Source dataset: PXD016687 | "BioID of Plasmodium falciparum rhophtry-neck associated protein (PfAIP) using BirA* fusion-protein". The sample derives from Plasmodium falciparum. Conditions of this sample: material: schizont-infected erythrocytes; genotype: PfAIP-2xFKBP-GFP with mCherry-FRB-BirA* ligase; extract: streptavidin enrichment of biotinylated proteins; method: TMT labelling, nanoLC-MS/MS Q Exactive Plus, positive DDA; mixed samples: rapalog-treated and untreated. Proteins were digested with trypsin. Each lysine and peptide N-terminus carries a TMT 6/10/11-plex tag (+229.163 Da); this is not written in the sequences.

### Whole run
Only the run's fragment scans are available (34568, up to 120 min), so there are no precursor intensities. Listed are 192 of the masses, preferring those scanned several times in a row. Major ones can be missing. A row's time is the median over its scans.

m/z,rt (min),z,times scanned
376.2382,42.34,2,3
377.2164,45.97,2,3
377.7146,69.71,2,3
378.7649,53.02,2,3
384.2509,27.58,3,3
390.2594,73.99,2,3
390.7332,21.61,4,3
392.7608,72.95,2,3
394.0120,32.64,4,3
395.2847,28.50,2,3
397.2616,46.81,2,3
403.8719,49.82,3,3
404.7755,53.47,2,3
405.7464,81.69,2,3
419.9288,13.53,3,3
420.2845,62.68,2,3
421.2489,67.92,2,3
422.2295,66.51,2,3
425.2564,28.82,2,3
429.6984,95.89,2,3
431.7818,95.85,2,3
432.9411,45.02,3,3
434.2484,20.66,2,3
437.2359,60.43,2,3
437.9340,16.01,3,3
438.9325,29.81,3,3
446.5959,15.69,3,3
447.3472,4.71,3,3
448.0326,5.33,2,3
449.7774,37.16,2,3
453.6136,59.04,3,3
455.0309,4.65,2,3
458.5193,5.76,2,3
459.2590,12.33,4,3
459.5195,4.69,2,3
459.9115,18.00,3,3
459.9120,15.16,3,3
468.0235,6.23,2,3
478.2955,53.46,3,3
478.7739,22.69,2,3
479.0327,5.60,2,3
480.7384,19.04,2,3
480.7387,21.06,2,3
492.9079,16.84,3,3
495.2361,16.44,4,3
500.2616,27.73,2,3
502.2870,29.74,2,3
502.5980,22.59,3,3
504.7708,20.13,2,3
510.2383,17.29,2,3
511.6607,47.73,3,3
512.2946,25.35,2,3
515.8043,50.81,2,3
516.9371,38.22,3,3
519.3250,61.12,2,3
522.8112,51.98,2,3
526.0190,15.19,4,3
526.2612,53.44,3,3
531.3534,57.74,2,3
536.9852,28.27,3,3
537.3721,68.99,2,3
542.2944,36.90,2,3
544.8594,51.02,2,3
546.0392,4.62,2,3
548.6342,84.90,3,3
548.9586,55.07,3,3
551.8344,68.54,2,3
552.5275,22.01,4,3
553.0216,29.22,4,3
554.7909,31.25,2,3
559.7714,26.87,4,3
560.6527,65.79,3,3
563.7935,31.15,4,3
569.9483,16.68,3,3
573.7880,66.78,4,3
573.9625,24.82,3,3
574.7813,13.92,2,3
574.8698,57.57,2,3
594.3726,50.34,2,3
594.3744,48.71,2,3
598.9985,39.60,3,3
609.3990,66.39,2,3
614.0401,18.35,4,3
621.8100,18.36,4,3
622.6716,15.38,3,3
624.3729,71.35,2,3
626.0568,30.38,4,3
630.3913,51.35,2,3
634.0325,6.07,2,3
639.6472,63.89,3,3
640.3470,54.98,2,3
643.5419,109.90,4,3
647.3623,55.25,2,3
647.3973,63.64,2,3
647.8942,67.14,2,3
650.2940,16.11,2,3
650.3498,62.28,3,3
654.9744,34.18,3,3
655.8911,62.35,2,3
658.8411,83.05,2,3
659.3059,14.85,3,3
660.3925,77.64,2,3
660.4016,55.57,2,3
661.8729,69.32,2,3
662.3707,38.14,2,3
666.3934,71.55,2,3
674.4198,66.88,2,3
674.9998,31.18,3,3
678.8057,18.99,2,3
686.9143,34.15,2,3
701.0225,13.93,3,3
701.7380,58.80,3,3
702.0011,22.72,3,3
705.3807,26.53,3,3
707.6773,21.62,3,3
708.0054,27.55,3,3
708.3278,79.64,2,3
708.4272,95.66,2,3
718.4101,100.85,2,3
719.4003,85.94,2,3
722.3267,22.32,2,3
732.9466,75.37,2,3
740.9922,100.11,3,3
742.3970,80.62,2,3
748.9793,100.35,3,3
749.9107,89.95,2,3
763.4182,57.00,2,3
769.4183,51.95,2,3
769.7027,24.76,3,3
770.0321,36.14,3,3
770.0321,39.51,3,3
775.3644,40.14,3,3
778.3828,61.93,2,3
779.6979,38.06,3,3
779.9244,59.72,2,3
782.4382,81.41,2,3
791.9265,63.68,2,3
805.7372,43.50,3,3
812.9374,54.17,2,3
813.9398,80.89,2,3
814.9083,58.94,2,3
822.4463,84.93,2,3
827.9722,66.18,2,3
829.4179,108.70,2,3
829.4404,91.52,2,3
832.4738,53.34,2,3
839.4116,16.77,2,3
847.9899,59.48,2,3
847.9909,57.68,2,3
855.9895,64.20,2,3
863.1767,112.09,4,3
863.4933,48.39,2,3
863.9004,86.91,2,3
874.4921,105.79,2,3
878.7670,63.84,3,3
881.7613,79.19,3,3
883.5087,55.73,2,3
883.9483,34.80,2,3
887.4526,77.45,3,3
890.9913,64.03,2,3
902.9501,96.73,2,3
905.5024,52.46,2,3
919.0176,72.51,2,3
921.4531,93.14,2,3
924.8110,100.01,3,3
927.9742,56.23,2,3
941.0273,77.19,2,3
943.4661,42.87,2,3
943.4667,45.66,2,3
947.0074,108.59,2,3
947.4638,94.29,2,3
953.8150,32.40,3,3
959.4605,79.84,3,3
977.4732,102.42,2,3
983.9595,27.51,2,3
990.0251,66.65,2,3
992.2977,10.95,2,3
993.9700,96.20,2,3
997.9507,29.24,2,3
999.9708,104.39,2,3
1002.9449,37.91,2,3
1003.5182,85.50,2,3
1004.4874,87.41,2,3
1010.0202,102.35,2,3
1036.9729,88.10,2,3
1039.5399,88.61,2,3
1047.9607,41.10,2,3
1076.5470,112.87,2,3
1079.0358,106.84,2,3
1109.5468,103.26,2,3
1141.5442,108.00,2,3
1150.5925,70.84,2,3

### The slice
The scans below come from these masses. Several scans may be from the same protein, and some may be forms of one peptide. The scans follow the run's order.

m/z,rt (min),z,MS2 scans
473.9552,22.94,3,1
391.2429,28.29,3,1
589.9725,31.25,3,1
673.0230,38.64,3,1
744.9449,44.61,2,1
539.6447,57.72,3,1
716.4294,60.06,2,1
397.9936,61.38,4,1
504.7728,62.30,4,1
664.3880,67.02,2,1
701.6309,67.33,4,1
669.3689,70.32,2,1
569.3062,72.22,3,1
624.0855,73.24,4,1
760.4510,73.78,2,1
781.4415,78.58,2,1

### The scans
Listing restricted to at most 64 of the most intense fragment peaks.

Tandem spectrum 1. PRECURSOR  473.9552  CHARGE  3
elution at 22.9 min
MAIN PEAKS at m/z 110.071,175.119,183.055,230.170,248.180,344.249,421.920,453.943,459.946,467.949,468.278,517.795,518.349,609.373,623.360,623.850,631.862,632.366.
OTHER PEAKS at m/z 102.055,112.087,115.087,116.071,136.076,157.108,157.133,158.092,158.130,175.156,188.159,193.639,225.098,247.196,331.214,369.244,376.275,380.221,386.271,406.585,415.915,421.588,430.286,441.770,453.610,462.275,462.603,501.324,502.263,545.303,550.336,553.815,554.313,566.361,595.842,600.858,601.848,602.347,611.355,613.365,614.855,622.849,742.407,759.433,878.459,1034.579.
Possible peptides:
1) RPFEKER 0.50
Annotation:
  468.278 p-NH3^3
  175.119 y1
  230.170 intact tag
  517.795 y6^2
  467.949 p-H2O^3
  386.271 b1
  112.087 imm R-NH3
  331.214 y3^2
  614.855 b6-NH3^2
  157.108 y1-H2O
  1034.579 y6
  102.055 imm E
  550.336 b5-NH3^2
  158.092 y1-NH3
  193.639 b1^2
  613.365 b3-NH3
  759.433 b4
  380.221 b4^2
  742.407 b4-NH3

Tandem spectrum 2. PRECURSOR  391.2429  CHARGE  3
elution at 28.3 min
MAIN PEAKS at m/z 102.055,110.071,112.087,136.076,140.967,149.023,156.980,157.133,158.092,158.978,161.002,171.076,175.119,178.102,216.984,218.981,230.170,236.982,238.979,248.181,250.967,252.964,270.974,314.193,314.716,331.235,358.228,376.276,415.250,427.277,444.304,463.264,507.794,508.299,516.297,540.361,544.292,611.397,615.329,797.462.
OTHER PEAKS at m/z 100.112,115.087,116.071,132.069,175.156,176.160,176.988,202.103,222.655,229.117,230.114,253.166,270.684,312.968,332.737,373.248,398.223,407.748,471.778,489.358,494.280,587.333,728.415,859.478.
Possible peptides:
1) QGEALLRR 0.99
Annotation:
  175.119 y1
  544.292 b3
  230.170 intact tag
  314.716 y5^2
  427.277 y3-NH3
  615.329 b4
  415.250 b2
  102.055 imm E
  112.087 imm R-NH3
  540.361 y4-NH3
  516.297 a3
  358.228 b1
  611.397 y5-NH3
  797.462 y7-NH3
  444.304 y3
  314.193 y2-NH3
  158.092 y1-NH3
  728.415 b5
  407.748 y7^2
  270.684 y4-NH3^2
  587.333 a4
  222.655 y3^2
  398.223 b2-NH3

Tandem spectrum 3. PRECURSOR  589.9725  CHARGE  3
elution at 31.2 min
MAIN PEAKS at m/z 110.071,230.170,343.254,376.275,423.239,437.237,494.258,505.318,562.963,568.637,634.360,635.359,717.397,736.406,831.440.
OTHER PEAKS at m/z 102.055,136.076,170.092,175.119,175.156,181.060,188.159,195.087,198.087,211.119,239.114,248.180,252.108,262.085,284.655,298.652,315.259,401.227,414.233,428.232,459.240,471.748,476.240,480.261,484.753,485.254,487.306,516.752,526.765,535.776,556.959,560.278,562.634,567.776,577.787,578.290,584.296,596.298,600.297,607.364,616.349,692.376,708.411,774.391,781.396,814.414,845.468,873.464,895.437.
Possible peptides:
1) IYETHNM(ox)EEK 0.99
Annotation:
  110.071 imm H
  736.406 b4
  230.170 intact tag
  635.359 b3
  717.397 y4-CH4SO
  376.275 y1
  505.318 y2
  494.258 b6^2
  634.360 y3
  831.440 y5-CH4SO
  437.237 b5^2
  343.254 b1
  568.637 p-CH4SO^3
  607.364 a3
  136.076 imm Y
  315.259 a1
  616.349 y3-H2O
  428.232 b5-H2O^2
  708.411 a4
  239.114 internal TH
  252.108 internal HN
  873.464 b5
  487.306 y2-H2O
  781.396 y4
  211.119 internal TH-CO
  845.468 a5
  262.085 internal NM(ox)
  895.437 y5
  516.752 y6^2
  102.055 imm E
  567.776 b7^2
  485.254 b6-H2O^2
  584.296 p-NH3^3
  484.753 y6-CH4SO^2

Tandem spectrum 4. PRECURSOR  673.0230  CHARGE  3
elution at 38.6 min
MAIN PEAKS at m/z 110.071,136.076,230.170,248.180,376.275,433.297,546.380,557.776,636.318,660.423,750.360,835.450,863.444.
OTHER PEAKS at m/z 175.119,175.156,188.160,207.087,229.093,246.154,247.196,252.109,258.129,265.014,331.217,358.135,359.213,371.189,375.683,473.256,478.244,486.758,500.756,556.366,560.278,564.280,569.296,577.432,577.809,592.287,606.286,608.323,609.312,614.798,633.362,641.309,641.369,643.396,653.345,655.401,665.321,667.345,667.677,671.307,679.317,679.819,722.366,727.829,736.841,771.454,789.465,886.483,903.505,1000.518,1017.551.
Possible peptides:
1) ENYNIHNNENIGK 0.99
Annotation:
  110.071 imm H
  750.360 b4
  433.297 y2
  230.170 intact tag
  863.444 b5
  546.380 y3
  636.318 b3
  835.450 a5
  660.423 y4
  557.776 b7^2
  136.076 imm Y
  376.275 y1
  473.256 b2
  252.109 internal HN
  500.756 b6^2
  903.505 y6
  1017.551 y7
  789.465 y5
  722.366 a4
  667.677 p-NH3^3 M+1
  614.798 b8^2
  359.213 b1
  608.323 a3
  727.829 b10-NH3^2
  679.819 b9^2 M+1
  771.454 y5-H2O
  679.317 b9^2
  358.135 internal NNE
  229.093 internal NN
  569.296 y8-NH3^2
  667.345 p-NH3^3
  886.483 y6-NH3
  331.217 a1
  643.396 y4-NH3
  577.809 y8^2
  606.286 b8-NH3^2

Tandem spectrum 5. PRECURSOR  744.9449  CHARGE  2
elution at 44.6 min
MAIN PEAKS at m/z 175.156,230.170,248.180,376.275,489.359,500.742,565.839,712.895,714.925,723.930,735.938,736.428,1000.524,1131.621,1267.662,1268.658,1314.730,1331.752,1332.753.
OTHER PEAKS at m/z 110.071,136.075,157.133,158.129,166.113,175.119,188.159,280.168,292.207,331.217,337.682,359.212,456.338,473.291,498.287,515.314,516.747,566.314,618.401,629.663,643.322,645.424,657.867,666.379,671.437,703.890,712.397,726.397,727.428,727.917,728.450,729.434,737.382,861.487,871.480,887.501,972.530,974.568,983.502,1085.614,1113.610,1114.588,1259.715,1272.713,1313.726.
Possible peptides:
1) ERLDQELK 0.95
Annotation:
  736.428 p-NH3^2
  230.170 intact tag
  376.275 y1
  565.839 y7^2
  735.938 p-H2O^2
  489.359 y2
  1000.524 b6
  726.397 b4-NH3
  974.568 y6
  515.314 b2
  861.487 y5
  1113.610 b7
  972.530 a6
  331.217 a1
  729.434 y4-NH3
  618.401 y3
  359.212 b1
  1085.614 a7
  983.502 b6-NH3
  871.480 b5
  728.450 y4-H2O
  498.287 b2-NH3

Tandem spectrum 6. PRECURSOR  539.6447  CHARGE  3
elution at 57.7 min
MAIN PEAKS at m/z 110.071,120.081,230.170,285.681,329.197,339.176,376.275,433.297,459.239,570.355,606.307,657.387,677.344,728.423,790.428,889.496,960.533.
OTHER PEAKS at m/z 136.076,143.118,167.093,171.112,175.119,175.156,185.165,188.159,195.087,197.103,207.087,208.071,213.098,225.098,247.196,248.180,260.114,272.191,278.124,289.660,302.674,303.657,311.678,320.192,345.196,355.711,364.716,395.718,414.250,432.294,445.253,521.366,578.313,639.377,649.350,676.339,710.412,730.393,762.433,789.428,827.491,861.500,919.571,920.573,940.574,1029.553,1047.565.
Possible peptides:
1) DNFALVASHGK 0.99
Annotation:
  433.297 y2
  677.344 b4
  790.428 b5
  110.071 imm H
  285.681 y3^2
  230.170 intact tag
  606.307 b3
  570.355 y3
  728.423 y5
  657.387 y4
  459.239 b2
  889.496 b6
  120.081 imm F
  376.275 y1
  329.197 y4^2
  960.533 b7
  225.098 internal SH
  762.433 a5
  578.313 a3
  364.716 y5^2
  649.350 a4
  827.491 y6
  1047.565 b8
  345.196 b1
  1029.553 b8-H2O
  197.103 internal SH-CO
  639.377 y4-H2O
  710.412 y5-H2O
  195.087 internal HG
  171.112 internal VA
  861.500 a6
  940.574 y7
  207.087 internal SH-H2O
  143.118 internal VA-CO
  320.192 y4-H2O^2
  414.250 y6^2
  355.711 y5-H2O^2
  167.093 internal HG-CO

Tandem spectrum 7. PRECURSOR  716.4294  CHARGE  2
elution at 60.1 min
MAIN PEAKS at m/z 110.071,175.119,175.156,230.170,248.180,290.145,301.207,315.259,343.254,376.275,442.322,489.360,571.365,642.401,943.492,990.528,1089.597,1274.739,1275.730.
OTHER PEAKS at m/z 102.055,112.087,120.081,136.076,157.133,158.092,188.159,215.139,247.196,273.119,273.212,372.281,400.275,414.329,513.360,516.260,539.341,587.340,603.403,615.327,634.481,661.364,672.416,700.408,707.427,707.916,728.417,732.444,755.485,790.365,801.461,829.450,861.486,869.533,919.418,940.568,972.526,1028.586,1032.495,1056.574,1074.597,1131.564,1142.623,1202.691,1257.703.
Possible peptides:
1) LVEEENIK 0.99
Annotation:
  230.170 intact tag
  376.275 y1
  343.254 b1
  1089.597 y7
  315.259 a1
  943.492 b6
  442.322 b2
  571.365 b3
  990.528 y6
  489.360 y2
  603.403 y3
  829.450 b5
  1056.574 b7
  861.486 y5
  700.408 b4
  732.444 y4
  707.427 p-H2O^2
  707.916 p-NH3^2
  414.329 a2
  972.526 y6-H2O
  672.416 a4
  1028.586 a7
  102.055 imm E

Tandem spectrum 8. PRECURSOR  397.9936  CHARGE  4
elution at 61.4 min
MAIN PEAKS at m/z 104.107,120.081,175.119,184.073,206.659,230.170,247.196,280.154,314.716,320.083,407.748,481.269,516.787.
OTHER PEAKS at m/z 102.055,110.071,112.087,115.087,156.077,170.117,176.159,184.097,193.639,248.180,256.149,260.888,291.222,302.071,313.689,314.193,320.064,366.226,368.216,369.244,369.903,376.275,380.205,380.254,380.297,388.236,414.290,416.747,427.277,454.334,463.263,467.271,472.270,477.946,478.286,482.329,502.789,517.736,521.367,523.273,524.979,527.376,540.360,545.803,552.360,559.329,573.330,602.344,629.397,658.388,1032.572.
Compared with scan 2, this peptide measures about 417.24 Da heavier. The peaks in common include scan 2's y1, y5^2 and y7^2. Shifted by that mass: scan 2's b4 to 1032.572 (b7 here).
Possible peptides:
1) RIFQ(deam)GEALLRR 0.99
Annotation:
  230.170 intact tag
  120.081 imm F
  481.269 b6^2
  175.119 y1
  407.748 y7^2
  314.716 y5^2
  516.787 b7^2
  427.277 y3-NH3
  482.329 b2-NH3
  472.270 y8^2
  463.263 y8-H2O^2
  102.055 imm E
  193.639 b1^2
  388.236 b4^2
  416.747 b5^2
  112.087 imm R-NH3
  545.803 y9^2
  540.360 y4-NH3
  314.193 y2-NH3
  629.397 b3-NH3
  573.330 b8^2
  602.344 y10^2
  1032.572 b7

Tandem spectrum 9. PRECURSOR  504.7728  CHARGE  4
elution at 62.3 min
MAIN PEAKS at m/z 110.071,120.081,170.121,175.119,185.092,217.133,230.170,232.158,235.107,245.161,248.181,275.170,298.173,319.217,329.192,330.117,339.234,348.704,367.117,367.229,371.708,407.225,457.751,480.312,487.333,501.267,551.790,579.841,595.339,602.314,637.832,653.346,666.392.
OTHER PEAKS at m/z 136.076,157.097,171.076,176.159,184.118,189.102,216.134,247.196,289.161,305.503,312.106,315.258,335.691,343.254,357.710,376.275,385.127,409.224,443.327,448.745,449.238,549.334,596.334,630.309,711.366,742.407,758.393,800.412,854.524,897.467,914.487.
Possible peptides:
1) HIDFATTSPFGGARPGR 0.99
Annotation:
  367.229 b1
  298.173 b3^2
  120.081 imm F
  457.751 b6^2
  230.170 intact tag
  110.071 imm H
  501.267 y10^2
  551.790 b8^2
  595.339 b3
  480.312 b2
  175.119 y1
  602.314 y12^2
  329.192 y3
  637.832 y13^2
  371.708 b4^2
  339.234 a1
  185.092 internal SP
  653.346 y7-NH3
  407.225 b5^2
  897.467 y9-NH3
  409.224 y8^2
  157.097 internal SP-CO
  742.407 b4
  184.118 b1^2
  711.366 y14^2
  449.238 y9-NH3^2
  800.412 y8-NH3
  335.691 y7^2
  305.503 y9^3
  448.745 b6-H2O^2
  914.487 b6

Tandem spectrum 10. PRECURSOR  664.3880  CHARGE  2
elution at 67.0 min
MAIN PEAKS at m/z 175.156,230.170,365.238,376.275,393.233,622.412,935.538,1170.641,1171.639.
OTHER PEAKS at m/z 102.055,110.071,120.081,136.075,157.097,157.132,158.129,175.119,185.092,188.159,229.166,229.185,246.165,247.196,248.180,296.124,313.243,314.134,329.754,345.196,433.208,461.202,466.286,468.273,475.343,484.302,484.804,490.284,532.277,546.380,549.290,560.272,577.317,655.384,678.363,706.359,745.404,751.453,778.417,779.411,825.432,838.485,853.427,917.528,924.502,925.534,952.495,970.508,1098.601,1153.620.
Possible peptides:
1) YPSEFVK 0.99
Annotation:
  230.170 intact tag
  935.538 y6
  393.233 b1
  365.238 a1
  376.275 y1
  622.412 y3
  475.343 y2
  838.485 y5
  853.427 b5
  706.359 b4
  120.081 imm F
  461.202 internal PSEF
  751.453 y4
  314.134 internal PSE
  952.495 b6
  296.124 internal PSE-H2O
  136.075 imm Y
  917.528 y6-H2O
  560.272 internal PSEFV
  185.092 internal PS
  468.273 y6^2
  577.317 b3
  678.363 a4
  825.432 a5
  157.097 internal PS-CO
  924.502 a6
  655.384 p-H2O^2
  490.284 b2
  102.055 imm E

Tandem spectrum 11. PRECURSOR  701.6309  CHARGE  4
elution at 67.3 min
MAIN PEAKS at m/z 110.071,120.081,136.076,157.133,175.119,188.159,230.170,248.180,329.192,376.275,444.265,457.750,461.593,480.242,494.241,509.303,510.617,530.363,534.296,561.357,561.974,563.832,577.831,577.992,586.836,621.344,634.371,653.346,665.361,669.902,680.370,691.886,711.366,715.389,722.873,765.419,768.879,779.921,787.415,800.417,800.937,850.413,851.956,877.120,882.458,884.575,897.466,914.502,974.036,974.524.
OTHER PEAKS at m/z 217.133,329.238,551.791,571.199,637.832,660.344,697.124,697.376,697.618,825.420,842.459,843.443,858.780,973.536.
Against scan 9, this peptide measures about 787.43 Da heavier. Recurring here: that scan's y1, y3, y13^2 and y14^2. Shifted by that mass, divided by the ion's charge: that scan's b1^2 to 577.831 (b6^2 here), b3^2 to 691.886 (b8^2 here), b4^2 to 765.419 (b9^2 here), b5^2 to 800.937 (b10^2 here).
Possible peptides:
1) VDSEKHIDFATTSPFGGARPGR 0.99
Annotation:
  230.170 intact tag
  110.071 imm H
  577.831 b6^2
  691.886 b8^2
  461.593 b8^3
  711.366 y14^2
  120.081 imm F
  175.119 y1
  457.750 y9^2
  509.303 b5^2
  329.192 y3
  444.265 b2
  534.296 b10^3
  634.371 b7^2
  653.346 y7-NH3
  510.617 b9^3
  897.466 y9-NH3
  787.415 y20^3
  768.879 y15^2
  914.502 y9
  800.417 y8-NH3
  800.937 b10^2
  765.419 b9^2
  877.120 b21^3
  715.389 y18^3
  660.344 b4
  637.832 y13^2
  825.420 y16^2
  329.238 b1
  697.376 p-NH3^4
  551.791 y11^2
  842.459 b11-H2O^2
  697.124 p-H2O^4

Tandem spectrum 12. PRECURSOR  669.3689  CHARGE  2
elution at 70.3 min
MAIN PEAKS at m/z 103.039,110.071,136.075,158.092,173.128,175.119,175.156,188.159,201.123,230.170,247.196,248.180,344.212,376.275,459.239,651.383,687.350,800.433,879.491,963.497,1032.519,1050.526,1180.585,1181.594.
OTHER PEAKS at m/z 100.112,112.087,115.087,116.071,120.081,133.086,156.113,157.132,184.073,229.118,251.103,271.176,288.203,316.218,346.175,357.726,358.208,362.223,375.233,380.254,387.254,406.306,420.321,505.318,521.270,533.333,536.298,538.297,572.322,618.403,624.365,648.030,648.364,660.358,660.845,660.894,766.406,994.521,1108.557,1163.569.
Possible peptides:
1) NDIDIYSIR 0.99
Annotation:
  230.170 intact tag
  687.350 b4
  175.119 y1
  651.383 y5
  459.239 b2
  136.075 imm Y
  800.433 b5
  879.491 y7
  1032.519 b7-H2O
  344.212 b1
  158.092 y1-NH3
  963.497 b6
  173.128 internal SI-CO
  1050.526 b7
  201.123 internal SI
  358.208 y3-NH3
  271.176 y2-NH3
  766.406 y6
  994.521 y8
  572.322 b3
  288.203 y2
  316.218 a1
  538.297 y4
  660.358 p-H2O^2
  112.087 imm R-NH3
  521.270 y4-NH3
  375.233 y3
  251.103 internal YS
  229.118 internal DI

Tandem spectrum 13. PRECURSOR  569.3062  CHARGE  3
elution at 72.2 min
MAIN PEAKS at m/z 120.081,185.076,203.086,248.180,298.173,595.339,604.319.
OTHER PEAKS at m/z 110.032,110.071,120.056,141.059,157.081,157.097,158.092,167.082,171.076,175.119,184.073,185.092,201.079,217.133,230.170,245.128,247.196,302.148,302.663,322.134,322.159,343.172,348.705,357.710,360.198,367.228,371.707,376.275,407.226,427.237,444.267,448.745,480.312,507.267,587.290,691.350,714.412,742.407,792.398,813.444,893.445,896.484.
Against scan 9, the neutral mass is about 310.17 Da lighter. Shared peaks include scan 9's b1, b2, b3, b3^2, b4, b4^2, b5^2 and y1.
Possible peptides:
1) HIDFATTSPFGGAR 0.90
Annotation:
  298.173 b3^2
  120.081 imm F
  595.339 b3
  604.319 y6
  371.707 b4^2
  367.228 b1
  230.170 intact tag
  691.350 y7
  742.407 b4
  507.267 y5
  360.198 y4
  407.226 b5^2
  792.398 y8
  175.119 y1
  302.663 y6^2
  813.444 b5
  217.133 internal PF-CO
  893.445 y9
  185.092 internal SP
  448.745 b6-H2O^2
  480.312 b2
  110.071 imm H
  587.290 y6-NH3
  343.172 y4-NH3
  714.412 a4
  302.148 internal PFG
  245.128 internal PF
  896.484 b6-H2O
  158.092 y1-NH3
  167.082 internal SP-H2O
  157.097 internal SP-CO

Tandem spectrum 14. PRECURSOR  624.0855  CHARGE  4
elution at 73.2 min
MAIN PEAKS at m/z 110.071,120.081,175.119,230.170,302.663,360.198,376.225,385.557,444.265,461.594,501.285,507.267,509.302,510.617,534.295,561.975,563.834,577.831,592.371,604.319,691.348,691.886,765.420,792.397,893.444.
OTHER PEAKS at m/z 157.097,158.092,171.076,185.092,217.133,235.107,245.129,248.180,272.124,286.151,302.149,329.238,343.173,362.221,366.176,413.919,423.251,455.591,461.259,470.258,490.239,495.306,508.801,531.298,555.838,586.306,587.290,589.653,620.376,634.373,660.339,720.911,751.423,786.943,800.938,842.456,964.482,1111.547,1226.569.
Compared with scan 11, the neutral mass is about 310.18 Da lighter. The peaks in common include scan 11's b7^2, b8^2, b8^3, b9^2, b9^3, b10^2, b10^3 and y1. Moved by the same mass, divided by the ion's charge: scan 11's y9 to 604.319 (y6 here), y9^2 to 302.663 (y6^2 here).
Possible peptides:
1) VDSEKHIDFATTSPFGGAR 0.99
Annotation:
  461.594 b8^3
  577.831 b6^2
  604.319 y6
  509.302 b5^2
  691.886 b8^2
  110.071 imm H
  385.557 b6^3
  507.267 y5
  510.617 b9^3
  302.663 y6^2
  360.198 y4
  691.348 y7
  230.170 intact tag
  792.397 y8
  120.081 imm F
  534.295 b10^3
  175.119 y1
  444.265 b2
  893.444 y9
  765.420 b9^2
  217.133 internal PF-CO
  800.938 b10^2
  634.373 b7^2
  423.251 b7^3
  842.456 b11-H2O^2
  185.092 internal SP
  964.482 y10
  157.097 internal SP-CO
  660.339 b4
  587.290 y6-NH3
  1226.569 y12
  343.173 y4-NH3
  158.092 y1-NH3
  1111.547 y11
  329.238 b1
  245.129 internal PF
  366.176 internal HID
  490.239 y5-NH3
  302.149 internal PFG
  286.151 y3-NH3
  531.298 b3

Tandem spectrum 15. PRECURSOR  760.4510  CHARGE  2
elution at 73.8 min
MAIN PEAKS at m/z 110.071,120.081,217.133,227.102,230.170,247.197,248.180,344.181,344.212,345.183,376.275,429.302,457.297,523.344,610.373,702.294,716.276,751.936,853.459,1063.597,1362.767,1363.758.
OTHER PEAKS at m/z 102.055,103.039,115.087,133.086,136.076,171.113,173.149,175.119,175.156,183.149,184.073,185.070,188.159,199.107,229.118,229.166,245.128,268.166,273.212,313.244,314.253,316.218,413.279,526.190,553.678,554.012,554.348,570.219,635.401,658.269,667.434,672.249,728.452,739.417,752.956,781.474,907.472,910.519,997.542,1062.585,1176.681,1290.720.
Possible peptides:
1) NIPINESFK 0.99
Annotation:
  230.170 intact tag
  344.212 b1
  1063.597 y7
  457.297 b2
  429.302 a2
  376.275 y1
  853.459 y5
  120.081 imm F
  610.373 y3
  523.344 y2
  751.936 p-NH3^2
  316.218 a1
  554.348 b3
  910.519 b6
  102.055 imm E
  739.417 y4
  667.434 b4
  997.542 b7
  1176.681 y8
  781.474 b5

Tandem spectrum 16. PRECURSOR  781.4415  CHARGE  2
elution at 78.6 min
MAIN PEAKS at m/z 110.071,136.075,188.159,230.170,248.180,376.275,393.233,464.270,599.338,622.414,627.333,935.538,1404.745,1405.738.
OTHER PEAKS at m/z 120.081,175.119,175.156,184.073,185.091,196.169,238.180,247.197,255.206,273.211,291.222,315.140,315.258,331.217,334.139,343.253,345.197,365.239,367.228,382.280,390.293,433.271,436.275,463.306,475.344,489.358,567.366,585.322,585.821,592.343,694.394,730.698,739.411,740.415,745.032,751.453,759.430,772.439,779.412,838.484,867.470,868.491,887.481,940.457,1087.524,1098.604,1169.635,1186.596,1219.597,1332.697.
Compared with scan 10, the neutral mass is about 234.11 Da heavier. Shared peaks include scan 10's b1, y1, y2, y3, y4, y5 and y6. Moved by the same mass, divided by the ion's charge: scan 10's b4 to 940.457 (b6 here), b5 to 1087.524 (b7 here), b6 to 1186.596 (b8 here), y6^2 to 585.322 (y8^2 here).
Possible peptides:
1) YAYPSEFVK 0.99
Annotation:
  230.170 intact tag
  376.275 y1
  464.270 b2
  935.538 y6
  627.333 b3
  393.233 b1
  599.338 a3
  622.414 y3
  136.075 imm Y
  1098.604 y7
  365.239 a1
  475.344 y2
  120.081 imm F
  1087.524 b7
  367.228 y4-H2O^2
  940.457 b6
  1169.635 y8
  1186.596 b8
  751.453 y4
  436.275 a2
  838.484 y5
  185.091 internal PS
  585.322 y8^2

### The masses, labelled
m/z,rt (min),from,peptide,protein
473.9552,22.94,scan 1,RPFEKER (only a guess),"40S ribosomal protein S9, putative (Q8I3R0), if the peptide is right"
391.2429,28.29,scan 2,QGEALLRR,"40S ribosomal protein S9, putative (Q8I3R0)"
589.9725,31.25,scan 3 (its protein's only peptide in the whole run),IYETHNM(ox)EEK,gtpcycI (rests on one peptide)
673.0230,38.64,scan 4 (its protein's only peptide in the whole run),ENYNIHNNENIGK,"PPPDE peptidase domain-containing protein, putative (Q8I5M9) (rests on one peptide)"
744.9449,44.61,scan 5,ERLDQELK,"40S ribosomal protein S9, putative (Q8I3R0)"
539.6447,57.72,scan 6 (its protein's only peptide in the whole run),DNFALVASHGK,Malate:quinone oxidoreductase (C6KT09) (rests on one peptide)
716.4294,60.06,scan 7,LVEEENIK,Bromodomain protein 1 (Q8IJ72)
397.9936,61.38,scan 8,RIFQ(deam)GEALLRR,"40S ribosomal protein S9, putative (Q8I3R0)"
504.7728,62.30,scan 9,HIDFATTSPFGGARPGR,"40S ribosomal protein S9, putative (Q8I3R0)"
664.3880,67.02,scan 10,YPSEFVK,Bromodomain protein 1 (Q8IJ72)
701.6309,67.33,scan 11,VDSEKHIDFATTSPFGGARPGR,"40S ribosomal protein S9, putative (Q8I3R0)"
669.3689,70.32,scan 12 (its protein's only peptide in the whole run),NDIDIYSIR,"26S proteasome non-ATPase regulatory subunit 9, putative (O77379) (rests on one peptide)"
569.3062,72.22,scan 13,HIDFATTSPFGGAR,"40S ribosomal protein S9, putative (Q8I3R0)"
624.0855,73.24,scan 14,VDSEKHIDFATTSPFGGAR,"40S ribosomal protein S9, putative (Q8I3R0)"
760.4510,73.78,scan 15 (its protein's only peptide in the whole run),NIPINESFK,Exonuclease 1 (Q8IBK1) (rests on one peptide)
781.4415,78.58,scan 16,YAYPSEFVK,Bromodomain protein 1 (Q8IJ72)

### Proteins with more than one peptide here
- Scans 2, 5, 8, 9, 11, 13 and 14: 7 peptides of 40S ribosomal protein S9, putative (PF3D7_0520000, Q8I3R0). These scans cover residues 22-29, 69-79 and 150-171 of its 189 residues. Scan 1 may belong here too.
- Scans 7, 10 and 16: 3 peptides of Bromodomain protein 1 (PF3D7_1033700, Q8IJ72). These scans cover residues 392-400 and 455-462 of its 488 residues.